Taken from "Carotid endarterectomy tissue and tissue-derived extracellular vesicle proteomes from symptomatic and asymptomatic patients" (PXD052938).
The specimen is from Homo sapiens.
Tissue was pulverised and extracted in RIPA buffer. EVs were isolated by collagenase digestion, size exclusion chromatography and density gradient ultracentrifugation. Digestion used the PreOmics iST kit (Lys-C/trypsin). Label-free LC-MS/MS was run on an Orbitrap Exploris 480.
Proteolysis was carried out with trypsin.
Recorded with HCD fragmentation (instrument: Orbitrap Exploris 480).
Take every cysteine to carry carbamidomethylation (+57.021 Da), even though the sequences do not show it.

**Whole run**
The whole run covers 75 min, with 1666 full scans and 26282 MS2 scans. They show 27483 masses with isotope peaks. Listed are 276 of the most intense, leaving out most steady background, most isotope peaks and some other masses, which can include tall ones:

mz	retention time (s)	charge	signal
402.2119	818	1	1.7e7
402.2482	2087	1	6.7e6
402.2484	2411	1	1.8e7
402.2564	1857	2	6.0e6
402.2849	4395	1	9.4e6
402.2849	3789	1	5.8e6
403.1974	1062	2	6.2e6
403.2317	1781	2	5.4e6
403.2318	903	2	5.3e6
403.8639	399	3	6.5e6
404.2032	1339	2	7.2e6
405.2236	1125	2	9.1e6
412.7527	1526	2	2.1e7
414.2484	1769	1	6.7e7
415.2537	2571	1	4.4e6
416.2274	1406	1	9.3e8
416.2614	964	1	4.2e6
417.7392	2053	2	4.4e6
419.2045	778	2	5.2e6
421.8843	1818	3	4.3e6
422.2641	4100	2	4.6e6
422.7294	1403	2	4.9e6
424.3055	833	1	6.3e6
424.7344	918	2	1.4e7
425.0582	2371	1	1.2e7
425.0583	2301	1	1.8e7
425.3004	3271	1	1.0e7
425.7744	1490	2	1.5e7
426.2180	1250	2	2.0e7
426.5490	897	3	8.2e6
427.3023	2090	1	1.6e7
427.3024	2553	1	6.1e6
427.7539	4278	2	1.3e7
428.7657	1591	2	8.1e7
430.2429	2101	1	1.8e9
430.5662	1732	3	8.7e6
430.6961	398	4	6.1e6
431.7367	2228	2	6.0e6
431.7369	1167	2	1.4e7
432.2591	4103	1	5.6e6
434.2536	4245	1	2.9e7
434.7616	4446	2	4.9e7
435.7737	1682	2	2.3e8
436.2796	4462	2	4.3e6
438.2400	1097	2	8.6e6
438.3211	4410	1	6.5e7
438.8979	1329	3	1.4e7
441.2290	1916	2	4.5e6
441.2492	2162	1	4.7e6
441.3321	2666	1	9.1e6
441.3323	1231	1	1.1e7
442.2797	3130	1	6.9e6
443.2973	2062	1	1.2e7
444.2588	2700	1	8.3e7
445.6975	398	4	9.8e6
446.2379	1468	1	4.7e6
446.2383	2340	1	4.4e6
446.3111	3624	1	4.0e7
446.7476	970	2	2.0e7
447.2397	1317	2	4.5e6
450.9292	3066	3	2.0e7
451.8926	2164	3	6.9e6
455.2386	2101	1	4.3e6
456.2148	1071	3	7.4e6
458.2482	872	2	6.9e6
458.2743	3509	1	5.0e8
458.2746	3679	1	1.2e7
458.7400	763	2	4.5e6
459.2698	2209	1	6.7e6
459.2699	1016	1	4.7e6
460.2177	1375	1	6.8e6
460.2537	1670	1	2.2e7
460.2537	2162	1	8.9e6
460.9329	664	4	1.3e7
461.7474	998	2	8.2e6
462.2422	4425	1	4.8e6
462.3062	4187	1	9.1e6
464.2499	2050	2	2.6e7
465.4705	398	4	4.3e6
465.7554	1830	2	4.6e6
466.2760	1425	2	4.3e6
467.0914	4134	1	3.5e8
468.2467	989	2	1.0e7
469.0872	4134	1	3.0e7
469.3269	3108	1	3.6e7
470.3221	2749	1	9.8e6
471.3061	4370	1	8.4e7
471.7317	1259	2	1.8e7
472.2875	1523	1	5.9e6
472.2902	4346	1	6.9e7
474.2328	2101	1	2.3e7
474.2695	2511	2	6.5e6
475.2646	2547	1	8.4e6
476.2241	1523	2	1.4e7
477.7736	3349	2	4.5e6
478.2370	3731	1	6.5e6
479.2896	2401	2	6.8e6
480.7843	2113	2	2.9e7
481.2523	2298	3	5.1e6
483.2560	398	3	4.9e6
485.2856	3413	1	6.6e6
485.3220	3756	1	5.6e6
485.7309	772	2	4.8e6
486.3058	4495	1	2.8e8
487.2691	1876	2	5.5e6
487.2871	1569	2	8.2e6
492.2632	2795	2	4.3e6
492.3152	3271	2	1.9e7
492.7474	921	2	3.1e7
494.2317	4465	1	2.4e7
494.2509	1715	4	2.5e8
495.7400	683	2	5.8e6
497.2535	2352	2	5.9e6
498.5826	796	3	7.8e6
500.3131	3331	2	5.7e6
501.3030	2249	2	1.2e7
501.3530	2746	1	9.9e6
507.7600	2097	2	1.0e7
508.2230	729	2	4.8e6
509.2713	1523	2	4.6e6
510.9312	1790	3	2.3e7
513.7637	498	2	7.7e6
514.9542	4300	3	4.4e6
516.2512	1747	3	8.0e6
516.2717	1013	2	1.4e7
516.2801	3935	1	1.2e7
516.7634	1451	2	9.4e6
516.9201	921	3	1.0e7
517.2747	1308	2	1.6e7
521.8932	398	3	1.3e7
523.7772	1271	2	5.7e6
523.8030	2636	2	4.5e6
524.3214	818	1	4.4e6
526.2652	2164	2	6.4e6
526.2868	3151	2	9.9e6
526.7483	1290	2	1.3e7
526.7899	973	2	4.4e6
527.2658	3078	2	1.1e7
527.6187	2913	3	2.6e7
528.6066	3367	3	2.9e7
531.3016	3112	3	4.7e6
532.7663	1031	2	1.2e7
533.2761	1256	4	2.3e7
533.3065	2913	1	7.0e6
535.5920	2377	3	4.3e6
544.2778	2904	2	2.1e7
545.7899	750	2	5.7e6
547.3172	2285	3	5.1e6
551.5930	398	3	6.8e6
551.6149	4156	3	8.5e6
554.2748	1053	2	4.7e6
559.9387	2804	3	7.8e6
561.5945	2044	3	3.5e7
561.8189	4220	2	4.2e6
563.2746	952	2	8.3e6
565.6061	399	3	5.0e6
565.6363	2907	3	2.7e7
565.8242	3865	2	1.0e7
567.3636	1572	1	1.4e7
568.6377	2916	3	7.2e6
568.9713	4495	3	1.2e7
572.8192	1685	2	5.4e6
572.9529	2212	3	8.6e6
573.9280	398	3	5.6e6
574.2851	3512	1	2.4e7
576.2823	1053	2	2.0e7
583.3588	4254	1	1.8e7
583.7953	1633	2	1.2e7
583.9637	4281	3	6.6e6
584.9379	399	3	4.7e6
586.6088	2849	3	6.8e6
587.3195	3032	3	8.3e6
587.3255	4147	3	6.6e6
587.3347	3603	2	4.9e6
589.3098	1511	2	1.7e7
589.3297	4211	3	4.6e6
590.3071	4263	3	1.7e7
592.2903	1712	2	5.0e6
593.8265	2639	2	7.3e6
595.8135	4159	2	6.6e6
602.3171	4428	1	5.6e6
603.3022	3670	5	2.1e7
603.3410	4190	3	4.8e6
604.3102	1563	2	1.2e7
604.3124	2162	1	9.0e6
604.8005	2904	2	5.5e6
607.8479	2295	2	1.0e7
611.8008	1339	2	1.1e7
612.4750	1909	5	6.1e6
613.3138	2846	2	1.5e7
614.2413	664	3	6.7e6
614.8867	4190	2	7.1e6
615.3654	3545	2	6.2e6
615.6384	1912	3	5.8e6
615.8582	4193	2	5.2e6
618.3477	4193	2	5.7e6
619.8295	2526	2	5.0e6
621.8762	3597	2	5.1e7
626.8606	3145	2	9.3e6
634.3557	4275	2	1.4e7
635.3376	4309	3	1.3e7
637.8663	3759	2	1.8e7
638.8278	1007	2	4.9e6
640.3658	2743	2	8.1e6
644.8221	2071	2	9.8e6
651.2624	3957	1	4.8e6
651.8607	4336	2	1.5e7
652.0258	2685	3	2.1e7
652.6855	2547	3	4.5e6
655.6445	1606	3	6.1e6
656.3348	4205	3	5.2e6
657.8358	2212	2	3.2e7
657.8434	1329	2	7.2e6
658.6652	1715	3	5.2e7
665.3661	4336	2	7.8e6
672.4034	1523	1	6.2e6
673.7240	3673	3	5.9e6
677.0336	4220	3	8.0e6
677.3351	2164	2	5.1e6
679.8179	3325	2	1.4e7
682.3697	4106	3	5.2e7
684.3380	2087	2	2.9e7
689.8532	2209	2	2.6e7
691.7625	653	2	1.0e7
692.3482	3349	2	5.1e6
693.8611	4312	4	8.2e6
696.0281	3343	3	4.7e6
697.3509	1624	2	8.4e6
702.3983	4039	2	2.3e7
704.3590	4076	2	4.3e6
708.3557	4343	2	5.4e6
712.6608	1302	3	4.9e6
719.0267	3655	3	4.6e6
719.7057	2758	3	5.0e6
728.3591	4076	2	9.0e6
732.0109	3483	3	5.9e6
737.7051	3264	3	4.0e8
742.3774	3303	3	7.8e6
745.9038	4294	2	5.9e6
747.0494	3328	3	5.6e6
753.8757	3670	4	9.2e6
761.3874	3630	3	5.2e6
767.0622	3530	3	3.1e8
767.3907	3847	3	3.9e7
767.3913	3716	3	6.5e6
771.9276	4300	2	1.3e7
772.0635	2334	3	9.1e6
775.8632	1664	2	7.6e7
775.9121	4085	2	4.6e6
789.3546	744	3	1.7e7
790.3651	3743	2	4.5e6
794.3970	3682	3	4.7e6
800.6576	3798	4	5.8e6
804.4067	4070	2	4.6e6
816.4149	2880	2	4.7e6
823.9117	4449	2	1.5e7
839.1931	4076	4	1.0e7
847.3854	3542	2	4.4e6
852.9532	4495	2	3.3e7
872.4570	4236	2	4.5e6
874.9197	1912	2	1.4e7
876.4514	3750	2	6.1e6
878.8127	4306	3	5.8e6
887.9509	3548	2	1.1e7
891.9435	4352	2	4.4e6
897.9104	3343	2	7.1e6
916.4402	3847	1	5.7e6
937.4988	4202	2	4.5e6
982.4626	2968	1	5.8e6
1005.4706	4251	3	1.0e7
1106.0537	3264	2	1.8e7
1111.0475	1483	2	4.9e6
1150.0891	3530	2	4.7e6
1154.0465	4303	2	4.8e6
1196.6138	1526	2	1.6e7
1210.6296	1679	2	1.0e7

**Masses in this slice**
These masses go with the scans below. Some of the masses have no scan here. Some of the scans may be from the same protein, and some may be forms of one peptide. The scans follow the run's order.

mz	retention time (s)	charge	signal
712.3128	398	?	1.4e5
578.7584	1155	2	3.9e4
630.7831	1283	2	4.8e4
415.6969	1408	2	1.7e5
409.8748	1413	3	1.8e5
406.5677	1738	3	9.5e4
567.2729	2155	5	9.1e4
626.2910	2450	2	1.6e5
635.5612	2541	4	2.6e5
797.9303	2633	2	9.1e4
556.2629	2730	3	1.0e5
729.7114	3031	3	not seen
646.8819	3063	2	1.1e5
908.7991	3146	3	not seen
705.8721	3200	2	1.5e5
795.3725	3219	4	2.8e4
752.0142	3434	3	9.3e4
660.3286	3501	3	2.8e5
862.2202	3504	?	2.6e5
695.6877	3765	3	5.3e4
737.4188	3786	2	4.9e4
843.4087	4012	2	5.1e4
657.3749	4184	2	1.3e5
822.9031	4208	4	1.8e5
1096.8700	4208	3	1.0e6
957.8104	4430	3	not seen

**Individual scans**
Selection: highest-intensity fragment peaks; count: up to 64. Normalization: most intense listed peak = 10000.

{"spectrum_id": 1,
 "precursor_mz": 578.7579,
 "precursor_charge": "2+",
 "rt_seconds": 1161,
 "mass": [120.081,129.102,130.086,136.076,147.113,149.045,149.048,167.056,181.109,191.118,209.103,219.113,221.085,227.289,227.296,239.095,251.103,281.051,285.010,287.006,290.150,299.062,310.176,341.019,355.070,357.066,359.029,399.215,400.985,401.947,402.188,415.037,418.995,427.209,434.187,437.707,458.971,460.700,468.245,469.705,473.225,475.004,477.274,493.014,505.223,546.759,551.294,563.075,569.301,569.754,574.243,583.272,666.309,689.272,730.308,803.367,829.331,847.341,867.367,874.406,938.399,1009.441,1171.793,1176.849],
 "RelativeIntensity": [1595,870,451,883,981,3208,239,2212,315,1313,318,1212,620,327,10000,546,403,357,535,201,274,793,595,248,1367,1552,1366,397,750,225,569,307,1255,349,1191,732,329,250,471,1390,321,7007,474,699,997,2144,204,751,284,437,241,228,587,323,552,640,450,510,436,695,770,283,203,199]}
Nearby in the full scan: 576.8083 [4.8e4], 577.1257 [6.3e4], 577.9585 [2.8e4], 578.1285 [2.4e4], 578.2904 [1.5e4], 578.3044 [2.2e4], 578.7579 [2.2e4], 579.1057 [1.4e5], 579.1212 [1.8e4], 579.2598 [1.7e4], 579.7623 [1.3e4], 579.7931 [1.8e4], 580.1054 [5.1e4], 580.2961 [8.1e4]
Ranked matches:
1) FAAHM[Oxidation]DGTYK: 99%
Ions assigned: immonium F = 120.08, y1-H2O = 129.10, y1-NH3 = 130.09, immonium Y = 136.08, y1 = 147.11, a2 = 191.12, b2 = 219.11, b3 = 290.15, y2 = 310.18, a4 = 399.22, y7-CH4SO^2+ = 402.19, b4 = 427.21, y7^2+ = 434.19, y8-CH4SO^2+ = 437.71, y8-H2O^2+ = 460.70, y4 = 468.25, y8^2+ = 469.71, y9-CH4SO^2+ = 473.23, y9^2+ = 505.22, parent-CH4SO^2+ = 546.76, parent-H2O^2+ = 569.75, b5 = 574.24, y5 = 583.27, y6-CH4SO = 666.31, b6 = 689.27, y6 = 730.31, y7-CH4SO = 803.37, b8-H2O = 829.33, b8 = 847.34, y7 = 867.37, y8-CH4SO = 874.41, y8 = 938.40, y9 = 1009.44

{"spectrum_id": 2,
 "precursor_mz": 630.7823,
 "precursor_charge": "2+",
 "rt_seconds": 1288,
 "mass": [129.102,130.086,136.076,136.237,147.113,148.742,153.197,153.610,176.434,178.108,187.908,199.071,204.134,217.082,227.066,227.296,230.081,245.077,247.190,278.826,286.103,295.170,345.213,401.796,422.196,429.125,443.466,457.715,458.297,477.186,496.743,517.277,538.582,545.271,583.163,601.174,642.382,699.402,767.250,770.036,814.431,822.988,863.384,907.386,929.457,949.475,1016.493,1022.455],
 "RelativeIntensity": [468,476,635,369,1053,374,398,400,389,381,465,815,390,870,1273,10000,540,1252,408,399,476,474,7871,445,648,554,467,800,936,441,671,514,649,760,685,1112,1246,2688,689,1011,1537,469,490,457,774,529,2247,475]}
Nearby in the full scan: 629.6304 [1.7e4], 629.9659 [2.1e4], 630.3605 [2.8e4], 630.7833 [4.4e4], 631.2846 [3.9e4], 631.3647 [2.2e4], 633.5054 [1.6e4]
Ranked matches:
1) EDSDDGPSLPTK: 99%
Ions assigned: y1-H2O = 129.10, y1-NH3 = 130.09, y1 = 147.11, a2 = 217.08, b2-H2O = 227.07, b2 = 245.08, y3 = 345.21, b4-H2O = 429.13, y4 = 458.30, b6-H2O = 601.17, y6 = 642.38, y7 = 699.40, y8 = 814.43, y9 = 929.46, y10 = 1016.49

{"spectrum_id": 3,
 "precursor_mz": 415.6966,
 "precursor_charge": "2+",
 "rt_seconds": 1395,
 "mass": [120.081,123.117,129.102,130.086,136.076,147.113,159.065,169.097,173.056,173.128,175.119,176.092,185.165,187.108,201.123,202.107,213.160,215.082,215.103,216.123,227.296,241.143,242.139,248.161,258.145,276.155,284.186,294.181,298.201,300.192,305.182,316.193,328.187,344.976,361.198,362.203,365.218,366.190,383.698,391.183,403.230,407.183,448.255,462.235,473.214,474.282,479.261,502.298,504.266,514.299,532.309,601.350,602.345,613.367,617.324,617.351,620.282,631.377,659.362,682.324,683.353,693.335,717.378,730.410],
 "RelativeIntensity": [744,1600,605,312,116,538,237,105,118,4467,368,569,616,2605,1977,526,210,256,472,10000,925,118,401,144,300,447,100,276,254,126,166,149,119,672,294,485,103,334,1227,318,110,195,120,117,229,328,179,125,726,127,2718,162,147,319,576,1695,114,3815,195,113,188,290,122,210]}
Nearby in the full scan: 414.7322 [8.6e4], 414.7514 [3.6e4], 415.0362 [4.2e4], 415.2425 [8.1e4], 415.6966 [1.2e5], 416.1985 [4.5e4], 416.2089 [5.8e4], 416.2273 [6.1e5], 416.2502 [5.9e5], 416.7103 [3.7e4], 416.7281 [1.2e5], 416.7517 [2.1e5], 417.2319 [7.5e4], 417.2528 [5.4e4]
Ranked matches:
1) M[Oxidation]GFNAFK: 90%
Ions assigned: immonium F = 120.08, y1-H2O = 129.10, y1-NH3 = 130.09, y1 = 147.11, y2 = 294.18, y3 = 365.22, parent-CH4SO^2+ = 383.70, parent-NH3^2+ = 407.18, y4-NH3 = 462.24, b5-CH4SO = 473.21, y4 = 479.26, b6-CH4SO = 620.28, y6 = 683.35
Further peaks fit a co-eluting peptide: SLVGLGGTK [z=2] - b2 = 201.12, y2 = 248.16, b3 = 300.19, y3 = 305.18, y4 = 362.20, y6 = 532.31, y7 = 631.38

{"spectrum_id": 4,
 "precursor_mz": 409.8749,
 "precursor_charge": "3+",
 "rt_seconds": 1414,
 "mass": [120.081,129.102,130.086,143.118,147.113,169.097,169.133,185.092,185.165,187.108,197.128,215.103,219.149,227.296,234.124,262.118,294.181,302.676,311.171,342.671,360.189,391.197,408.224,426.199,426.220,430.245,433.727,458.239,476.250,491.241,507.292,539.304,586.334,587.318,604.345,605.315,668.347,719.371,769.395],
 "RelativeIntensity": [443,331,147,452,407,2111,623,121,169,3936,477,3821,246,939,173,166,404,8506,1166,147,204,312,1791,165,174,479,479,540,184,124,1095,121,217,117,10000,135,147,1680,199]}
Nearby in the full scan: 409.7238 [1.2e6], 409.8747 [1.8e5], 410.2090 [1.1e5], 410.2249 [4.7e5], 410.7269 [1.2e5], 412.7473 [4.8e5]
Ranked matches:
1) VFDPTEIHNR: 90%
Ions assigned: immonium F = 120.08, a2 = 219.15, y3 = 426.22, y7^2+ = 433.73, y8^2+ = 491.24, y4 = 539.30, y5 = 668.35, y6 = 769.40

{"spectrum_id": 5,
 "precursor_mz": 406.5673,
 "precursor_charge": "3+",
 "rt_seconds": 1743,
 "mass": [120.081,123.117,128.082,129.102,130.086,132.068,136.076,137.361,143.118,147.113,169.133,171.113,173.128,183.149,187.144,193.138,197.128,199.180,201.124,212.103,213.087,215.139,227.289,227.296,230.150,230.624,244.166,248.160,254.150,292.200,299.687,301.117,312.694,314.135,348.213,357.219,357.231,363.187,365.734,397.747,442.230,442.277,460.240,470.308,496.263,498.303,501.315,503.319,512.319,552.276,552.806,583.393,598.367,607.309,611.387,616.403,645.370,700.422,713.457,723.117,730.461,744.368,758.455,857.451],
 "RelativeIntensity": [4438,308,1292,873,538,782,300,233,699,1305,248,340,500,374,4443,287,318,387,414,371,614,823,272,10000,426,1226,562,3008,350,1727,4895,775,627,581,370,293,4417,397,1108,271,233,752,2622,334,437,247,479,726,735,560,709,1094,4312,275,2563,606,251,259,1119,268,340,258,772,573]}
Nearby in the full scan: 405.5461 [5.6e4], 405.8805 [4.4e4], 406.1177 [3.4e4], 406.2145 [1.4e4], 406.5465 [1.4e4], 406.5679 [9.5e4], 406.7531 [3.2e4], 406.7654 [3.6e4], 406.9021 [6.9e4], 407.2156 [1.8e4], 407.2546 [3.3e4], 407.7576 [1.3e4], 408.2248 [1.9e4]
Ranked matches:
1) LIREVFPDTK: 99%
Ions assigned: immonium F = 120.08, y1-H2O = 129.10, y1-NH3 = 130.09, y1 = 147.11, a2 = 199.18, y2-H2O = 230.15, y4^2+ = 230.62, y2 = 248.16, internal-PDT = 314.14, y3 = 363.19, y4-H2O = 442.23, y4 = 460.24, y8^2+ = 496.26, internal-IREV = 498.30, b4 = 512.32, y9^2+ = 552.81, a5 = 583.39, y5 = 607.31, b5 = 611.39, a6 = 730.46, b6 = 758.46

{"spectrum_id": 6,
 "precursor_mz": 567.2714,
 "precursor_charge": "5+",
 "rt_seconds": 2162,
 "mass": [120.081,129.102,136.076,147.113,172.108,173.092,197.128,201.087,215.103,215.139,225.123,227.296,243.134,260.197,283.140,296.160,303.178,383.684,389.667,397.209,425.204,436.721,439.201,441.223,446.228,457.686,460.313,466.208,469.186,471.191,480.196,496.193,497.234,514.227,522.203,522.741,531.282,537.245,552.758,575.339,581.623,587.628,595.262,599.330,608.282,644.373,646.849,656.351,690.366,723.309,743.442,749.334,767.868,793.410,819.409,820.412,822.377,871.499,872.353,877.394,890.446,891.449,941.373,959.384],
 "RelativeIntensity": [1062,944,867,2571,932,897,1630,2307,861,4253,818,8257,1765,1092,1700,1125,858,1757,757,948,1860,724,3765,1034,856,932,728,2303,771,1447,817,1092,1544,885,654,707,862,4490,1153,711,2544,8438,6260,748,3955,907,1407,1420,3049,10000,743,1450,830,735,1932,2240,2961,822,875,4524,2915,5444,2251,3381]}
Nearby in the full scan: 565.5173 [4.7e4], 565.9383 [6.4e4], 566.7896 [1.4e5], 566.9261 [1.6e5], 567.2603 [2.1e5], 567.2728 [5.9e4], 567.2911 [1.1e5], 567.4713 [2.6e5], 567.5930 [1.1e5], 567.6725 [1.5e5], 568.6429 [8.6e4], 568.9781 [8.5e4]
Ranked matches:
1) LGDHGYDNSLPSM[Oxidation]HPFLAAHGPAFHK: 90%
Ions assigned: immonium F = 120.08, y1-H2O = 129.10, immonium Y = 136.08, y1 = 147.11, y7^2+ = 397.21, internal-PSM[Oxidation]H = 469.19, b9-H2O^2+ = 471.19, b9^2+ = 480.20, y16^3+ = 587.63, y5 = 599.33, y12^2+ = 646.85, y6 = 656.35, y7 = 793.41, b8 = 872.35, b9-H2O = 941.37, b9 = 959.38
Further peaks fit a co-eluting peptide: ELAEDDSILK [z=2] - b2 = 243.13, y2 = 260.20, y4 = 460.31, y5 = 575.34, y6 = 690.37, y7 = 819.41, y8 = 890.45

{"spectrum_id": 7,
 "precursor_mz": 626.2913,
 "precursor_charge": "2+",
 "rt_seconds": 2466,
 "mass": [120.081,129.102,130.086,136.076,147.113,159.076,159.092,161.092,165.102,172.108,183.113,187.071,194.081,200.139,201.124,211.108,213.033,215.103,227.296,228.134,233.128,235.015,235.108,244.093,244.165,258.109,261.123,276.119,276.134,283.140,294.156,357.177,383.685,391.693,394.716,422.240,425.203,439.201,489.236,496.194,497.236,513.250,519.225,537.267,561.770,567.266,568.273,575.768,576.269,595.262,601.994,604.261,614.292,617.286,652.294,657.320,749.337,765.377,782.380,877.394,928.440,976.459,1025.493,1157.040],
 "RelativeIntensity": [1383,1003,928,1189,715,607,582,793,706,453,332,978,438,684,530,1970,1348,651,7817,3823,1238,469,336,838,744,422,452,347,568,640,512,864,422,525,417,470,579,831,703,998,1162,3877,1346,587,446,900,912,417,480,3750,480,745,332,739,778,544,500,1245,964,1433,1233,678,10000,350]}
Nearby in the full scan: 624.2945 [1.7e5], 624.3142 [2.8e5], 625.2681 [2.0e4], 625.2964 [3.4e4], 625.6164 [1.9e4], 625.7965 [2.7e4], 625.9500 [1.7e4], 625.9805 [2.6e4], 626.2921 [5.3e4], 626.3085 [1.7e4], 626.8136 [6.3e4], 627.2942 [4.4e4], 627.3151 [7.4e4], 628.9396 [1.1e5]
Ranked matches:
1) DWHGVPGQVDAA: 99%
Ions assigned: immonium W = 159.09, y2 = 161.09, y3-H2O = 258.11, y3 = 276.12, y4-H2O = 357.18, b8^2+ = 439.20, b4 = 496.19, a5 = 567.27, b5 = 595.26, parent-H2O^2+ = 617.29, y7 = 657.32, b7 = 749.34, b8 = 877.39, b9 = 976.46

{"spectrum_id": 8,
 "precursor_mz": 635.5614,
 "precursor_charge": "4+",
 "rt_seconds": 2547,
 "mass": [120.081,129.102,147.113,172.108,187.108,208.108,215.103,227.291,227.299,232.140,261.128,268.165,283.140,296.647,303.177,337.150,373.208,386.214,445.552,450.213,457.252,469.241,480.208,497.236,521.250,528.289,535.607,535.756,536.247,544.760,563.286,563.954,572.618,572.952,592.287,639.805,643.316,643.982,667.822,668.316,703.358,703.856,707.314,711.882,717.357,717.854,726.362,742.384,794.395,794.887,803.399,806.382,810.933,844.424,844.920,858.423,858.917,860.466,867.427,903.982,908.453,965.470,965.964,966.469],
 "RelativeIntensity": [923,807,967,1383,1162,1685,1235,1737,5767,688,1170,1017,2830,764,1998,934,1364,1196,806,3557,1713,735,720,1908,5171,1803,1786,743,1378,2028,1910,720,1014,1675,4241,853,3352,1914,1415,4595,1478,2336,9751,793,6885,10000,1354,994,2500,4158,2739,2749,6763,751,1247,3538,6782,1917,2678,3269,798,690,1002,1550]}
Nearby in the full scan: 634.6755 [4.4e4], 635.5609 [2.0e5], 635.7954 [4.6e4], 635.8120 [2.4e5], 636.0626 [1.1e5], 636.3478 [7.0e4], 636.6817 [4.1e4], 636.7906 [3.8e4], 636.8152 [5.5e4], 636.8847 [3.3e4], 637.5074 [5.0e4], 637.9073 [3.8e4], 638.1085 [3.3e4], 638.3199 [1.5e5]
Ranked matches:
1) QPQFISRDWHGVPGQVDAAM[Oxidation]AGR: 90%
Ions assigned: immonium F = 120.08, internal-VD-CO = 187.11, b2-H2O = 208.11, internal-VD = 215.10, y2 = 232.14, y5^2+ = 261.13, internal-PGQ = 283.14, y6^2+ = 296.65, y3 = 303.18, b3-NH3 = 337.15, y4-CH4SO = 386.21, y4 = 450.21, y5-CH4SO = 457.25, internal-PGQVD = 497.24, y5 = 521.25, y6-CH4SO = 528.29, y11-H2O^2+ = 535.76, y11-NH3^2+ = 536.25, y11^2+ = 544.76, y6 = 592.29, b10-NH3^2+ = 639.81, y7-CH4SO = 643.32, b11-H2O^2+ = 667.82, b11-NH3^2+ = 668.32, y7 = 707.31, b12-H2O^2+ = 717.36, b12-NH3^2+ = 717.85, b12^2+ = 726.36, y8-CH4SO = 742.38, b14-H2O^2+ = 794.40, b14-NH3^2+ = 794.89, b14^2+ = 803.40, y8 = 806.38, b15-H2O^2+ = 858.42, b15-NH3^2+ = 858.92, b15^2+ = 867.43, b16-NH3^2+ = 908.45, b17-H2O^2+ = 965.47, b17-NH3^2+ = 965.96, b17-NH3^2+ M+1 = 966.47

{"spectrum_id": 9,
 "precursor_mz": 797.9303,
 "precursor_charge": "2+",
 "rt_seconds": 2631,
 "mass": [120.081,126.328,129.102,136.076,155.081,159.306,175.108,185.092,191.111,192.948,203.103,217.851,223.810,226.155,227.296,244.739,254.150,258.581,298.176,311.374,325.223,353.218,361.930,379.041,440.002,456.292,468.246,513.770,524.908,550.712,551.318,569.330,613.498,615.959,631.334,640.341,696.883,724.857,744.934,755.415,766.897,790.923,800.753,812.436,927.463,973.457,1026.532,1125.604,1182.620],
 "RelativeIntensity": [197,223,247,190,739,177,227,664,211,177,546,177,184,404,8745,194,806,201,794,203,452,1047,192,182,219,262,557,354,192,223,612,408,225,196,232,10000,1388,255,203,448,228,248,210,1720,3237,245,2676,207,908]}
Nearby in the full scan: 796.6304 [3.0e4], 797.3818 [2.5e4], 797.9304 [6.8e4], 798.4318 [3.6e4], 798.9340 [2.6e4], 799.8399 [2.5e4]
Ranked matches:
1) TTLPGVVN[Deamidated]GANNPAIR: 99%
Ions assigned: internal-PG = 155.08, a2 = 175.11, b2-H2O = 185.09, b2 = 203.10, internal-PGV = 254.15, b3-H2O = 298.18, internal-PGVV = 353.22, y4 = 456.29, internal-PGVVN[Deamidated] = 468.25, y10^2+ = 513.77, b6-H2O = 551.32, b6 = 569.33, y13^2+ = 640.34, y14^2+ = 696.88, y7 = 755.42, y8 = 812.44, y9 = 927.46, y10 = 1026.53, y11 = 1125.60, y12 = 1182.62

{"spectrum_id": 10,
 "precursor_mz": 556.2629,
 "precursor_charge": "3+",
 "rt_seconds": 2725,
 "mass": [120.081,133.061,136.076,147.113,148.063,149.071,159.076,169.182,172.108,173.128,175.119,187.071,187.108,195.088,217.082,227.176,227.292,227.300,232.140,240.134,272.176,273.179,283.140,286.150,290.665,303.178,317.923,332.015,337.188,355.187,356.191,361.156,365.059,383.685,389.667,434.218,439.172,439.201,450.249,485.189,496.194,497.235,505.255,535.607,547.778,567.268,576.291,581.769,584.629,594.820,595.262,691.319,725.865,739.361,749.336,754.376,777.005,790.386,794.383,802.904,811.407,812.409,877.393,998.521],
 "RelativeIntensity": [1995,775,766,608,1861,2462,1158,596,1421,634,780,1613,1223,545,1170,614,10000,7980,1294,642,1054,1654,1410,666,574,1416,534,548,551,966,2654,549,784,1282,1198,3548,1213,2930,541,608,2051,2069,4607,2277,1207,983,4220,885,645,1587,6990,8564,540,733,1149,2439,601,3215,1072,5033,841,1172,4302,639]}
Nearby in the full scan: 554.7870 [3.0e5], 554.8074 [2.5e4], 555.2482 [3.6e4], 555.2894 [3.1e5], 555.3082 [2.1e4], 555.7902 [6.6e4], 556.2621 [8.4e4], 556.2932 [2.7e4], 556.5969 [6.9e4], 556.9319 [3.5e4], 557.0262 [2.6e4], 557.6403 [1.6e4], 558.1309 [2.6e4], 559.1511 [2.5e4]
Against scan 7, the neutral mass is about 415.20 Da heavier. Shared peaks include scan 7's b4, b5, b7, b8 and b8^2+. Shifted by that mass: scan 7's y2 to 576.29 (y6 here), y3 to 691.32 (y7 here).
Ranked matches:
1) DWHGVPGQVDAAMAGR: 99%
Ions assigned: y1 = 175.12, y2 = 232.14, internal-PGQ = 283.14, y3-NH3 = 286.15, y3 = 303.18, y4 = 434.22, b3 = 439.17, b8^2+ = 439.20, b4 = 496.19, internal-PGQVD = 497.24, y5 = 505.26, a5 = 567.27, y6 = 576.29, b11^2+ = 581.77, b5 = 595.26, y7 = 691.32, b7 = 749.34, y8 = 790.39, b8 = 877.39

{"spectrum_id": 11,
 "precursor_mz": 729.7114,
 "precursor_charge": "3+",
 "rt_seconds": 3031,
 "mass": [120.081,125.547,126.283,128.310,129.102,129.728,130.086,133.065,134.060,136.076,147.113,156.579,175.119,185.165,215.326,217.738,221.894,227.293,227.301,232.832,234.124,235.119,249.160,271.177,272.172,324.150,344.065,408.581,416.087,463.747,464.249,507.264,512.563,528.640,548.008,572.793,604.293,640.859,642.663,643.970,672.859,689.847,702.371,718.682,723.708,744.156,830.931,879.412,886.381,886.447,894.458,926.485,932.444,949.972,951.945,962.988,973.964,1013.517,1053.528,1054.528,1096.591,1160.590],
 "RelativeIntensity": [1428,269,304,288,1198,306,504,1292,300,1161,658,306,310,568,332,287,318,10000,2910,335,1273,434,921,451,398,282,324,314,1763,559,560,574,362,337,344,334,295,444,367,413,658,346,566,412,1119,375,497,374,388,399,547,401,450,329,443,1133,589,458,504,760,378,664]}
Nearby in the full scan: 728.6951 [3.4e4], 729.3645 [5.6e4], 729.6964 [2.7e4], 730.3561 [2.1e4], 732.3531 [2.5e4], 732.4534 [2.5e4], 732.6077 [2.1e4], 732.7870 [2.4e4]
Ranked matches:
1) IGTQQDSIAIFSPTHGM[Oxidation]VIR: 90%
Ions assigned: immonium F = 120.08, y1 = 175.12, y2-NH3 = 271.18, y8^2+ = 463.75, y8^2+ M+1 = 464.25, y9^2+ = 507.26, y12-CH4SO^2+ = 640.86, y12^2+ = 672.86, parent-H2O^3+ = 723.71, y16^2+ = 894.46, y8 = 926.49, y17-NH3^2+ = 949.97, y9 = 1013.52, y10-CH4SO = 1096.59, y10 = 1160.59

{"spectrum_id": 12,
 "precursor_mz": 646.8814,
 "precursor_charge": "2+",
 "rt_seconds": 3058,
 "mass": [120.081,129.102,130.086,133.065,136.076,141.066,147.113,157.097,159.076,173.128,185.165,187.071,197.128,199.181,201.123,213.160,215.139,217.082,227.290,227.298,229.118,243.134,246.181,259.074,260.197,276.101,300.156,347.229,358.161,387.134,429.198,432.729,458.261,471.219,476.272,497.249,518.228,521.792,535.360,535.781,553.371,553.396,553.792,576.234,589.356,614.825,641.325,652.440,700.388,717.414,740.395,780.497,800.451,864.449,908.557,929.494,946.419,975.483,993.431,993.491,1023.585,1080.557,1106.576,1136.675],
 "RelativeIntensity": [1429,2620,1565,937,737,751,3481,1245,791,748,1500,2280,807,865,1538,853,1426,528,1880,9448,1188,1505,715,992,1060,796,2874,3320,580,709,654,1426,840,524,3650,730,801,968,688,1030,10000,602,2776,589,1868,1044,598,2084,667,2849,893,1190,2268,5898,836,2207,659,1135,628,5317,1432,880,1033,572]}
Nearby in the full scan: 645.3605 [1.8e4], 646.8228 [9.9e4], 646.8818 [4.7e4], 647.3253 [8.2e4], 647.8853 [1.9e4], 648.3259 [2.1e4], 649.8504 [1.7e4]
Ranked matches:
1) GVLDQQVPPLVK: 99%
Ions assigned: a2 = 129.10, y1-NH3 = 130.09, y1 = 147.11, b2 = 157.10, y2 = 246.18, internal-DQQV = 471.22, y5 = 553.37, b6 = 641.33, y6 = 652.44, b7 = 740.40, y7 = 780.50, y8 = 908.56, y9 = 1023.59, y10 = 1136.68
Further peaks fit a co-eluting peptide: ADLEM[Oxidation]QIESLK [z=2] - b2 = 187.07, y2 = 260.20, b3 = 300.16, y3 = 347.23, b4 = 429.20, y4 = 476.27, b5 = 576.23, y5 = 589.36, y6 = 717.41, y7 = 864.45, b8 = 946.42, y8 = 993.49, y9 = 1106.58

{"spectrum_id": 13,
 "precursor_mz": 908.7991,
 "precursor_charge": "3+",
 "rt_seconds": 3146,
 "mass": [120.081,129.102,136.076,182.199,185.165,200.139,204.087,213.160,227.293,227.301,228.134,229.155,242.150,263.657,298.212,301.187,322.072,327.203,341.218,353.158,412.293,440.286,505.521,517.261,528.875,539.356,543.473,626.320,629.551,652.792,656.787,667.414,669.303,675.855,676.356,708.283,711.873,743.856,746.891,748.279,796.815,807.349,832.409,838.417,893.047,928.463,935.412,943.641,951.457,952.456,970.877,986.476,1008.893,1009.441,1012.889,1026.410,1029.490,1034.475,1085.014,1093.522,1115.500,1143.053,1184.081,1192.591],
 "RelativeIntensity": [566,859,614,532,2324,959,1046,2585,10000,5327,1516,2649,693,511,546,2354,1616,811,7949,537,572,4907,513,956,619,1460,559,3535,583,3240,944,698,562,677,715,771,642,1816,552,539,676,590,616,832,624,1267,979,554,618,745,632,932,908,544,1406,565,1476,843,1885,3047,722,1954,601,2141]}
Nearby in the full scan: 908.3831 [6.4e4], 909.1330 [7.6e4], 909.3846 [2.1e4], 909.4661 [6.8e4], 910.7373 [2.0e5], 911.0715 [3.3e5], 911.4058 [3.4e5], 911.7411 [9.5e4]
Ranked matches:
1) VIQVVQSDSFEAAVPSNSHIVSEPGK: 90%
Ions assigned: immonium F = 120.08, y1-H2O = 129.10, a2 = 185.17, internal-QV-CO = 200.14, b2 = 213.16, internal-QV = 228.13, internal-IQ = 242.15, y3 = 301.19, internal-QVV = 327.20, b3 = 341.22, a4 = 412.29, b4 = 440.29, y5 = 517.26, b5 = 539.36, y12^2+ = 626.32, b6 = 667.41, y13^2+ = 675.86, y13^2+ M+1 = 676.36, y15^2+ = 746.89, y18^2+ = 928.46, y20^2+ = 1029.49, y21-NH3^2+ = 1085.01, y21^2+ = 1093.52, y22^2+ = 1143.05, y23-NH3^2+ = 1184.08, y23^2+ = 1192.59

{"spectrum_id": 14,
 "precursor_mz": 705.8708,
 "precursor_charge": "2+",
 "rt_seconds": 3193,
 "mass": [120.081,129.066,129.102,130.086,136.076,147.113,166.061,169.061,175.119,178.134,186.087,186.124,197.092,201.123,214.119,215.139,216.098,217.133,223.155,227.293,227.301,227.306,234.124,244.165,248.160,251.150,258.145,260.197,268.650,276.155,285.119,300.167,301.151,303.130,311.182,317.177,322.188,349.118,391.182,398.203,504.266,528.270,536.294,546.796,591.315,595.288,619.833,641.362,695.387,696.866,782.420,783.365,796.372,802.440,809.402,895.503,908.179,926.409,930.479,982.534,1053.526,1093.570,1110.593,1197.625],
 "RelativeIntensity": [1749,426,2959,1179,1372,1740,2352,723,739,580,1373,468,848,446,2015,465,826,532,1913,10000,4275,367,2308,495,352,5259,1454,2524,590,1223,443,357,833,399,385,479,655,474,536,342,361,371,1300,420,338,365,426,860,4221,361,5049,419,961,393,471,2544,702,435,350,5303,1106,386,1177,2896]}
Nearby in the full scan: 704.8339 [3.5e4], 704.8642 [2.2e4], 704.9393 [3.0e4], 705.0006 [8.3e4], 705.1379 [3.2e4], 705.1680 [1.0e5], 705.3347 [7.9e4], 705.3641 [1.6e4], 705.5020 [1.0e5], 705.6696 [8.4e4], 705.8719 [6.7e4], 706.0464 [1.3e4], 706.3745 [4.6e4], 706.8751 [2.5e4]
Ranked matches:
1) VNSQSLSPYLFR: 99%
Ions assigned: immonium F = 120.08, immonium Y = 136.08, y1 = 175.12, a2 = 186.12, b2-NH3 = 197.09, b2 = 214.12, internal-SQS-H2O = 285.12, b3 = 301.15, internal-SQS = 303.13, y2 = 322.19, y9-H2O^2+ = 546.80, y5 = 695.39, parent-H2O^2+ = 696.87, y6 = 782.42, y7 = 895.50, y8 = 982.53, y9-NH3 = 1093.57, y9 = 1110.59, y10 = 1197.63

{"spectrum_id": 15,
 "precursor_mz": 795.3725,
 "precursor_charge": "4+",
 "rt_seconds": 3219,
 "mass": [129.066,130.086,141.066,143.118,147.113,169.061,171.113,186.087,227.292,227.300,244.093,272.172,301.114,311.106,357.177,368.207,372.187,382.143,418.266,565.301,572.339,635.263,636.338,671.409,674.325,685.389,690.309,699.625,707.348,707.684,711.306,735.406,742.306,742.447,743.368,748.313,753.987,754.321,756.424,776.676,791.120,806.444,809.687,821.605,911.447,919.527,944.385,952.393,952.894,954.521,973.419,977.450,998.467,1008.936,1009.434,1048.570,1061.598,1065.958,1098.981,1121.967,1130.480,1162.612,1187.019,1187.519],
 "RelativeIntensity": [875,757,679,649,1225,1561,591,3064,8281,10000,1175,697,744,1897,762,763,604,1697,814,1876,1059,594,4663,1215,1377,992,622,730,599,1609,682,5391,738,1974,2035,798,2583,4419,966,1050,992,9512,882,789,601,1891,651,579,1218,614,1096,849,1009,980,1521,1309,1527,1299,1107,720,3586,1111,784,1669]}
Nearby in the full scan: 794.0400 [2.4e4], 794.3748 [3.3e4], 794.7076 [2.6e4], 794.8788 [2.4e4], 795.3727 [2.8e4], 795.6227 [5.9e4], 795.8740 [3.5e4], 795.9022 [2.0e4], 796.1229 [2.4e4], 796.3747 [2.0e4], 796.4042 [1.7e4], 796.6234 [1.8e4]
Ranked matches:
1) GQDMETEAHQNKLEEM[Dioxidation]INELAVAM[Oxidation]TAVK: 20%
2) GQDM[Dioxidation]ETEAHQNKLEEMINELAVAM[Oxidation]TAVK: 15%
Ions assigned (top candidate): y1-NH3 = 130.09, internal-AV-CO = 143.12, y1 = 147.11, b2-NH3 = 169.06, internal-AV = 171.11, b2 = 186.09, internal-QD = 244.09, b3 = 301.11, internal-INE = 357.18, y7^2+ = 368.21, y4 = 418.27, y5 = 565.30, y6-CH4SO = 572.34, b16^3+ = 635.26, y6 = 636.34, y7-CH4SO = 671.41, y7 = 735.41, y8-CH4SO = 742.45, b19^3+ = 753.99, b19^3+ M+1 = 754.32, parent-NH3^4+ = 791.12, y8 = 806.44, y9 = 919.53, b16^2+ = 952.39, b16^2+ M+1 = 952.89, y26^3+ = 998.47, b17^2+ = 1008.94, b17^2+ M+1 = 1009.43, y10 = 1048.57, b18^2+ = 1065.96, b19-NH3^2+ = 1121.97, b19^2+ = 1130.48, y11 = 1162.61, b20^2+ = 1187.02, b20^2+ M+1 = 1187.52

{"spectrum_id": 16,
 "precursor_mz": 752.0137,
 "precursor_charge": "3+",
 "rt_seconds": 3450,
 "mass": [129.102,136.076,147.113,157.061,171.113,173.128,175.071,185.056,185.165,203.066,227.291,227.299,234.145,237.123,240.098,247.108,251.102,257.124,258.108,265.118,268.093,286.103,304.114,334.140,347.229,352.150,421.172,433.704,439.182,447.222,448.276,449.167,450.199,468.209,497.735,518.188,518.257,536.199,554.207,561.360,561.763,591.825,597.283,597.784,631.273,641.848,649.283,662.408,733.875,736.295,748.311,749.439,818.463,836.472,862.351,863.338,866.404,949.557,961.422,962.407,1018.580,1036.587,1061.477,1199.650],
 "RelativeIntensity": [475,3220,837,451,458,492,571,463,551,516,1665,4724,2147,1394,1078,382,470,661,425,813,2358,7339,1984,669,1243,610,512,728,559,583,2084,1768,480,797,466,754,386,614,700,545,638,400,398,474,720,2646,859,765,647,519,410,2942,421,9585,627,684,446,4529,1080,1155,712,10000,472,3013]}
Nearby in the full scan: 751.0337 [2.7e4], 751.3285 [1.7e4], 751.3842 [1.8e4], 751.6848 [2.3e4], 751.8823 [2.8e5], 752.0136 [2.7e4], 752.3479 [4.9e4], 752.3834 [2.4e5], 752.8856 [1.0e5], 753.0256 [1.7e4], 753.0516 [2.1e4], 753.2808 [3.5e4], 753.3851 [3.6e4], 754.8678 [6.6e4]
Ranked matches:
1) QFYDQALQQAVVDDDAN[Deamidated]NAK: 50%
2) QFYDQALQQAVVDDDANN[Deamidated]AK: 40%
Ions assigned (top candidate): y1-H2O = 129.10, immonium Y = 136.08, y1 = 147.11, y4 = 447.22, y5 = 518.26, b6-NH3 = 736.30, y7 = 748.31, y8 = 863.34, b7 = 866.40, y9 = 962.41, y10 = 1061.48

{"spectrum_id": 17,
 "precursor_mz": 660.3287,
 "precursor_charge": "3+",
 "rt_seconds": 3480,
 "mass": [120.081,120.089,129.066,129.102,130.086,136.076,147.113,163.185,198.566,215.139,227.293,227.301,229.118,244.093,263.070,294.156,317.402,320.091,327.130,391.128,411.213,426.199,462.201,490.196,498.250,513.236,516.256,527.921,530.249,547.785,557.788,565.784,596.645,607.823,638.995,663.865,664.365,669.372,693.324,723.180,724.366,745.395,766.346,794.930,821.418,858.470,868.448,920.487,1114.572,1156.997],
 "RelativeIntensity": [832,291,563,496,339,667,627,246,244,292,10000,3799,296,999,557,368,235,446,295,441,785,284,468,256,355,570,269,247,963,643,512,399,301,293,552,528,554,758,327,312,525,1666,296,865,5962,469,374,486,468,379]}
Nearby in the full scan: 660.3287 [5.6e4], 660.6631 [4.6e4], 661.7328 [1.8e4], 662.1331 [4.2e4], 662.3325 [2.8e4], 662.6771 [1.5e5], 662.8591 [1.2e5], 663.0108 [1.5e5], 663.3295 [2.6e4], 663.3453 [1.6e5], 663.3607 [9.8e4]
Ranked matches:
1) AGDM[Oxidation]VYIVGHVPPGFFEK: 99%
Ions assigned: immonium F = 120.08, b2 = 129.07, y1-H2O = 129.10, y1-NH3 = 130.09, immonium Y = 136.08, y1 = 147.11, b3 = 244.09, internal-DM[Oxidation] = 263.07, internal-VGH = 294.16, internal-GDM[Oxidation] = 320.09, b4-CH4SO = 327.13, b4 = 391.13, y7^2+ = 411.21, b5-CH4SO = 426.20, a5 = 462.20, b5 = 490.20, b10^2+ = 530.25, y10^2+ = 557.79, parent-CH4SO^3+ = 639.00, y12^2+ = 663.87, y12^2+ M+1 = 664.37, y6 = 724.37, y13^2+ = 745.40, b7 = 766.35, y14^2+ = 794.93, y7 = 821.42, y15^2+ = 868.45, y8 = 920.49, y10 = 1114.57

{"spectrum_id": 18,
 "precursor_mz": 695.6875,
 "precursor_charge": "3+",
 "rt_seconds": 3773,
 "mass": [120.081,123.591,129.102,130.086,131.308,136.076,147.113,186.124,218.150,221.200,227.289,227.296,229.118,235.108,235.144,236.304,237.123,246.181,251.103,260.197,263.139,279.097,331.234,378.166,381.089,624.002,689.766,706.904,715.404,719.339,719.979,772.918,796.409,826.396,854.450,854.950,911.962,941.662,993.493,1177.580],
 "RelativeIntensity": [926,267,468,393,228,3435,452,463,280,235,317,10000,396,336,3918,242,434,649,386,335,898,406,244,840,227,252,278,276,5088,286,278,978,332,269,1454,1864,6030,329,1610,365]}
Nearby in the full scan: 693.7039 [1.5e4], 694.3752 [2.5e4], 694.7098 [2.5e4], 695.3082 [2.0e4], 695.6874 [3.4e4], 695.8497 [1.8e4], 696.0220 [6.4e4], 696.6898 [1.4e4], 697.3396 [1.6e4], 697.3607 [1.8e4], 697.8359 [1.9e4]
Ranked matches:
1) VYDYDPSSLRDALSASVVK: 90%
Ions assigned: y1-H2O = 129.10, y1-NH3 = 130.09, immonium Y = 136.08, y1 = 147.11, a2 = 235.14, y2 = 246.18, internal-YD-CO = 251.10, b2 = 263.14, internal-YD = 279.10, b3 = 378.17, y14^2+ = 715.40, y15^2+ = 772.92, y16^2+ = 854.45, y16^2+ M+1 = 854.95, y17^2+ = 911.96, y18^2+ = 993.49

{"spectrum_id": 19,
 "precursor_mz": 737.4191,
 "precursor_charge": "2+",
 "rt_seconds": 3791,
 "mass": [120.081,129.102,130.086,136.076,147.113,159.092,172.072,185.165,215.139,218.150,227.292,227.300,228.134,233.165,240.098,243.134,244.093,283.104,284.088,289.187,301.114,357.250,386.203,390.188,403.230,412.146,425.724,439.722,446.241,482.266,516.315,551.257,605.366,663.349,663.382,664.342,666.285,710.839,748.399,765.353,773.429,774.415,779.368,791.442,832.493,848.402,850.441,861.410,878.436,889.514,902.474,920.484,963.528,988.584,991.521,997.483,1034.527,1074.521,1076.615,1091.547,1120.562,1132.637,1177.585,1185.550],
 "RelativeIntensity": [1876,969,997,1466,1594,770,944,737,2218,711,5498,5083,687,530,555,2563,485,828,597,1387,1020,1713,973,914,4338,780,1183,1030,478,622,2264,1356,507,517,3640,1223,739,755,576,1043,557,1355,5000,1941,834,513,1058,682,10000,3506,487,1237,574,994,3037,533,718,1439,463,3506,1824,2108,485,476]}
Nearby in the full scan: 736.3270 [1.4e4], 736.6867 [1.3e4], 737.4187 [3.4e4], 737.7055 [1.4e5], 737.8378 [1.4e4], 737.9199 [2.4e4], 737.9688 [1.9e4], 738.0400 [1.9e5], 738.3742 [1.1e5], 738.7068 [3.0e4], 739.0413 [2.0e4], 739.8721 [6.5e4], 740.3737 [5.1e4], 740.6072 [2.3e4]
Ranked matches:
1) ELVGSVGGAVTFPLK: 99%
Ions assigned: immonium F = 120.08, y1-H2O = 129.10, y1-NH3 = 130.09, y1 = 147.11, a2 = 215.14, b2 = 243.13, y3 = 357.25, y5 = 605.37, y8 = 832.49, y9 = 889.51, y10 = 988.58, y12 = 1132.64

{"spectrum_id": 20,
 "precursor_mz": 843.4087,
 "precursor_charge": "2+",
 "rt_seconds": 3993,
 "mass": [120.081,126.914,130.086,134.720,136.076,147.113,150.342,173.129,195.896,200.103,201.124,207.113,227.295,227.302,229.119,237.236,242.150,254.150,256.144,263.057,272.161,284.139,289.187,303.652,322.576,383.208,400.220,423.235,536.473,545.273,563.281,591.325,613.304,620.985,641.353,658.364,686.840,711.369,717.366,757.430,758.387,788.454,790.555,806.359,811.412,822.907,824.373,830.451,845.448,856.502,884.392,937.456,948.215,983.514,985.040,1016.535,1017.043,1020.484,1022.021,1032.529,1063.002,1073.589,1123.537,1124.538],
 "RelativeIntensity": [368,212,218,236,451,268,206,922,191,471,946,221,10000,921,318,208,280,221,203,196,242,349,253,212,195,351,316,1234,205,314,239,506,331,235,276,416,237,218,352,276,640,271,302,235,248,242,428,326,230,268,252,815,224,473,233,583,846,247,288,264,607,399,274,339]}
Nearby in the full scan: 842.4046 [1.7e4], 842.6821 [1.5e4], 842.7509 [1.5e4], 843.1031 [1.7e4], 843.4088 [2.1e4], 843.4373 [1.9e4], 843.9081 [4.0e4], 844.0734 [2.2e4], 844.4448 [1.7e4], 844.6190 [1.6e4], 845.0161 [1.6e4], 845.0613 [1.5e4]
Ranked matches: unidentified

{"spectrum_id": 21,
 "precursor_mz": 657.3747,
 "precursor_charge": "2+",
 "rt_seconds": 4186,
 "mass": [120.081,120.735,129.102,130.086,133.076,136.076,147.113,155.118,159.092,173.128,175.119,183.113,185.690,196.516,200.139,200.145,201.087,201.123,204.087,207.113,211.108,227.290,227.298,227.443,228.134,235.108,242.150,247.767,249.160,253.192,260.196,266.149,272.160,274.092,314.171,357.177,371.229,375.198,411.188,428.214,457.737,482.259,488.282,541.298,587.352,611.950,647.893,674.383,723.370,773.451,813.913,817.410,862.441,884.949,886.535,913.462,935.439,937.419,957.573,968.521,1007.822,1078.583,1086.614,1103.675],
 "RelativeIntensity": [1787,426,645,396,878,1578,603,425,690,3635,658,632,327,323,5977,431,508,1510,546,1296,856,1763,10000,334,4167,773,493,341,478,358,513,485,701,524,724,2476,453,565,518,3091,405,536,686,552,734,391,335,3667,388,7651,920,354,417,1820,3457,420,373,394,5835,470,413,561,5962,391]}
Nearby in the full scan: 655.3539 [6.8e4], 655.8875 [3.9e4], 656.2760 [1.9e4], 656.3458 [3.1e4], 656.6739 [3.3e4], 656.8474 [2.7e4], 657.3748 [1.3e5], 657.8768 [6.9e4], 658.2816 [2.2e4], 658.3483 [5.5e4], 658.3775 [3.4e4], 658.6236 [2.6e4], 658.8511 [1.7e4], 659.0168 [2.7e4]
Ranked matches:
1) NLEAIVSVIAER: 99%
Ions assigned: y1 = 175.12, a2 = 200.14, internal-EA = 201.09, b2-NH3 = 211.11, b2 = 228.13, internal-LEA = 314.17, b3 = 357.18, internal-AIVS = 371.23, y3 = 375.20, b4-NH3 = 411.19, b4 = 428.21, y4 = 488.28, b5 = 541.30, y5 = 587.35, y6 = 674.38, y7 = 773.45, y8 = 886.54, y9 = 957.57, y10 = 1086.61

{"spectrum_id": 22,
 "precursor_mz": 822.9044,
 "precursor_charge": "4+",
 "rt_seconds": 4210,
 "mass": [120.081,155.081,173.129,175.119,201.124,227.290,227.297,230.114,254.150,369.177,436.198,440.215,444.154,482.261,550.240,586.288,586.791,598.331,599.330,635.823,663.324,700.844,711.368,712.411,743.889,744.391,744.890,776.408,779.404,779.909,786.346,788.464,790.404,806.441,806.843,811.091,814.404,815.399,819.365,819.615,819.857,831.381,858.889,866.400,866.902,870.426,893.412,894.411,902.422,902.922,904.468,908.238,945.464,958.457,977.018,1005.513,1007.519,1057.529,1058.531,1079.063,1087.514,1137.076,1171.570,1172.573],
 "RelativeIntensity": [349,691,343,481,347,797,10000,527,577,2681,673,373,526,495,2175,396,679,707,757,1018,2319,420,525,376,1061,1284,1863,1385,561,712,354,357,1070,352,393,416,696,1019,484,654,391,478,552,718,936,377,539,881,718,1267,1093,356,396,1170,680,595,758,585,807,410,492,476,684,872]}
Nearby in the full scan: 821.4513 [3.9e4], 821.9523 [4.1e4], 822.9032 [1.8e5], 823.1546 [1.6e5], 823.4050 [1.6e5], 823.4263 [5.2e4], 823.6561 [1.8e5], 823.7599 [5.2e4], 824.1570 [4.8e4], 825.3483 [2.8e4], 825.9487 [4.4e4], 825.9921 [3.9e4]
Ranked matches:
1) DLRNVSTGDVNVEM[Oxidation]NAAPGVDLTQLLNNM[Oxidation]R: 99%
Ions assigned: y1 = 175.12, a2 = 201.12, internal-PGV = 254.15, internal-PGVD = 369.18, y3 = 436.20, internal-PGVDL = 482.26, y4 = 550.24, b11^2+ = 586.29, b5 = 598.33, y5-CH4SO = 599.33, b12^2+ = 635.82, y5 = 663.32, y6-CH4SO = 712.41, y13^2+ = 743.89, y13^2+ M+1 = 744.39, y13^2+ M+2 = 744.89, y6 = 776.41, y14^2+ = 779.40, y14^2+ M+1 = 779.91, b16^2+ = 866.40, b16^2+ M+1 = 866.90, b17-NH3^2+ = 893.41, y7 = 904.47, y17^2+ = 945.46, b9 = 958.46, y8 = 1005.51, b10 = 1057.53, y29^3+ = 1058.53, b11 = 1171.57, b11 M+1 = 1172.57

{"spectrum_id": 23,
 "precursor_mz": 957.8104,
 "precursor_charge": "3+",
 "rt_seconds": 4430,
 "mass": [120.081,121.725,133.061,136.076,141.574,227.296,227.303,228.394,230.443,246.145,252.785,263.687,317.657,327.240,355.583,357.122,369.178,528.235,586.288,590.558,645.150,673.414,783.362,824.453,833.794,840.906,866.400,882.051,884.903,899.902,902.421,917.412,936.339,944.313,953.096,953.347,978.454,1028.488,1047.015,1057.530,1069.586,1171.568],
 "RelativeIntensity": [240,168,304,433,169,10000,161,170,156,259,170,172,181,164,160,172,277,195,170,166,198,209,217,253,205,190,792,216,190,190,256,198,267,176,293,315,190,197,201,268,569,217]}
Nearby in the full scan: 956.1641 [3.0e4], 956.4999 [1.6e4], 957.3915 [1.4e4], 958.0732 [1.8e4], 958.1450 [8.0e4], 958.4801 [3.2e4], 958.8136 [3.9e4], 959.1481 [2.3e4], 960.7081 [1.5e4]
Relative to scan 22, the neutral mass is about 417.18 Da lighter. Recurring here: scan 22's b10, b11, b11^2+ and b16^2+. Shifted by that mass: scan 22's y4 to 133.06 (y1 here), y5 to 246.15 (y2 here).
Ranked matches:
1) DLRNVSTGDVNVEM[Oxidation]NAAPGVDLTQLLN: 90%
Ions assigned: y1 = 133.06, y2 = 246.15, b11^2+ = 586.29, b16^2+ = 866.40, b20^2+ = 1028.49, b10 = 1057.53, y10 = 1069.59, b11 = 1171.57

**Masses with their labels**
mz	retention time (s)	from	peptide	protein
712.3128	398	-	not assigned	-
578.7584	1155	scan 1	FAAHM[Oxidation]DGTYK	TMED2
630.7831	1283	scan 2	EDSDDGPSLPTK	RER1
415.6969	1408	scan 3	M[Oxidation]GFNAFK	GCA
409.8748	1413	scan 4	VFDPTEIHNR	CNIH4
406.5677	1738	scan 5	LIREVFPDTK	SMPDL3B
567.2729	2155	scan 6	LGDHGYDNSLPSM[Oxidation]HPFLAAHGPAFHK	ENPP4
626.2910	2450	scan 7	DWHGVPGQVDAA	VTN
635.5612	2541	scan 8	QPQFISRDWHGVPGQVDAAM[Oxidation]AGR	VTN
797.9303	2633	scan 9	TTLPGVVN[Deamidated]GANNPAIR	SMPDL3B
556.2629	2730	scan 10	DWHGVPGQVDAAMAGR	VTN
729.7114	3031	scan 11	IGTQQDSIAIFSPTHGM[Oxidation]VIR	CD226
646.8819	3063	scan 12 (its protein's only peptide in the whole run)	GVLDQQVPPLVK	HFE (rests on one peptide)
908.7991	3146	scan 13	VIQVVQSDSFEAAVPSNSHIVSEPGK	CD226
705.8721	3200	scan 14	VNSQSLSPYLFR	SPP2
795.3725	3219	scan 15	GQDMETEAHQNKLEEM[Dioxidation]INELAVAM[Oxidation]TAVK (only a guess)	TMED2, if the peptide is right
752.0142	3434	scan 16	QFYDQALQQAVVDDDAN[Deamidated]NAK (site uncertain)	CD81
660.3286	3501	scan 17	AGDM[Oxidation]VYIVGHVPPGFFEK	SMPDL3B
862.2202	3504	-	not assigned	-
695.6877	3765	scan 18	VYDYDPSSLRDALSASVVK	SPP2
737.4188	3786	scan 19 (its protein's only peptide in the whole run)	ELVGSVGGAVTFPLK	SLAMF7 (rests on one peptide)
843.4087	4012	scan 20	not assigned	-
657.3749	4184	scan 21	NLEAIVSVIAER	ALOX5
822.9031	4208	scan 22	DLRNVSTGDVNVEM[Oxidation]NAAPGVDLTQLLNNM[Oxidation]R	KRT10 (or a close relative)
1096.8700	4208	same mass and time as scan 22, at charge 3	DLRNVSTGDVNVEM[Oxidation]NAAPGVDLTQLLNNM[Oxidation]R	KRT10 (or a close relative)
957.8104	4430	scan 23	DLRNVSTGDVNVEM[Oxidation]NAAPGVDLTQLLN	KRT10 (or a close relative)

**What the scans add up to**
- Scans 5, 9 and 17: 3 peptides of Acid sphingomyelinase-like phosphodiesterase 3b (SMPDL3B, Q92485). These scans cover residues 118-127, 227-244 and 308-323 of its 455 residues.
- Scans 7, 8 and 10: 3 peptides of Vitronectin (VTN, P04004). These scans cover residues 331-353 of its 478 residues.
- Scans 11 and 13: 2 peptides of CD226 antigen (CD226, Q15762). These scans cover residues 53-72 and 121-146 of its 336 residues.
- Scans 14 and 18: 2 peptides of Secreted phosphoprotein 24 (SPP2, Q13103). These scans cover residues 32-62 of its 211 residues.
- Scans 22 and 23: 2 peptides of Keratin, type I cytoskeletal 10 (KRT10, P13645). These scans cover residues 293-322 of its 584 residues.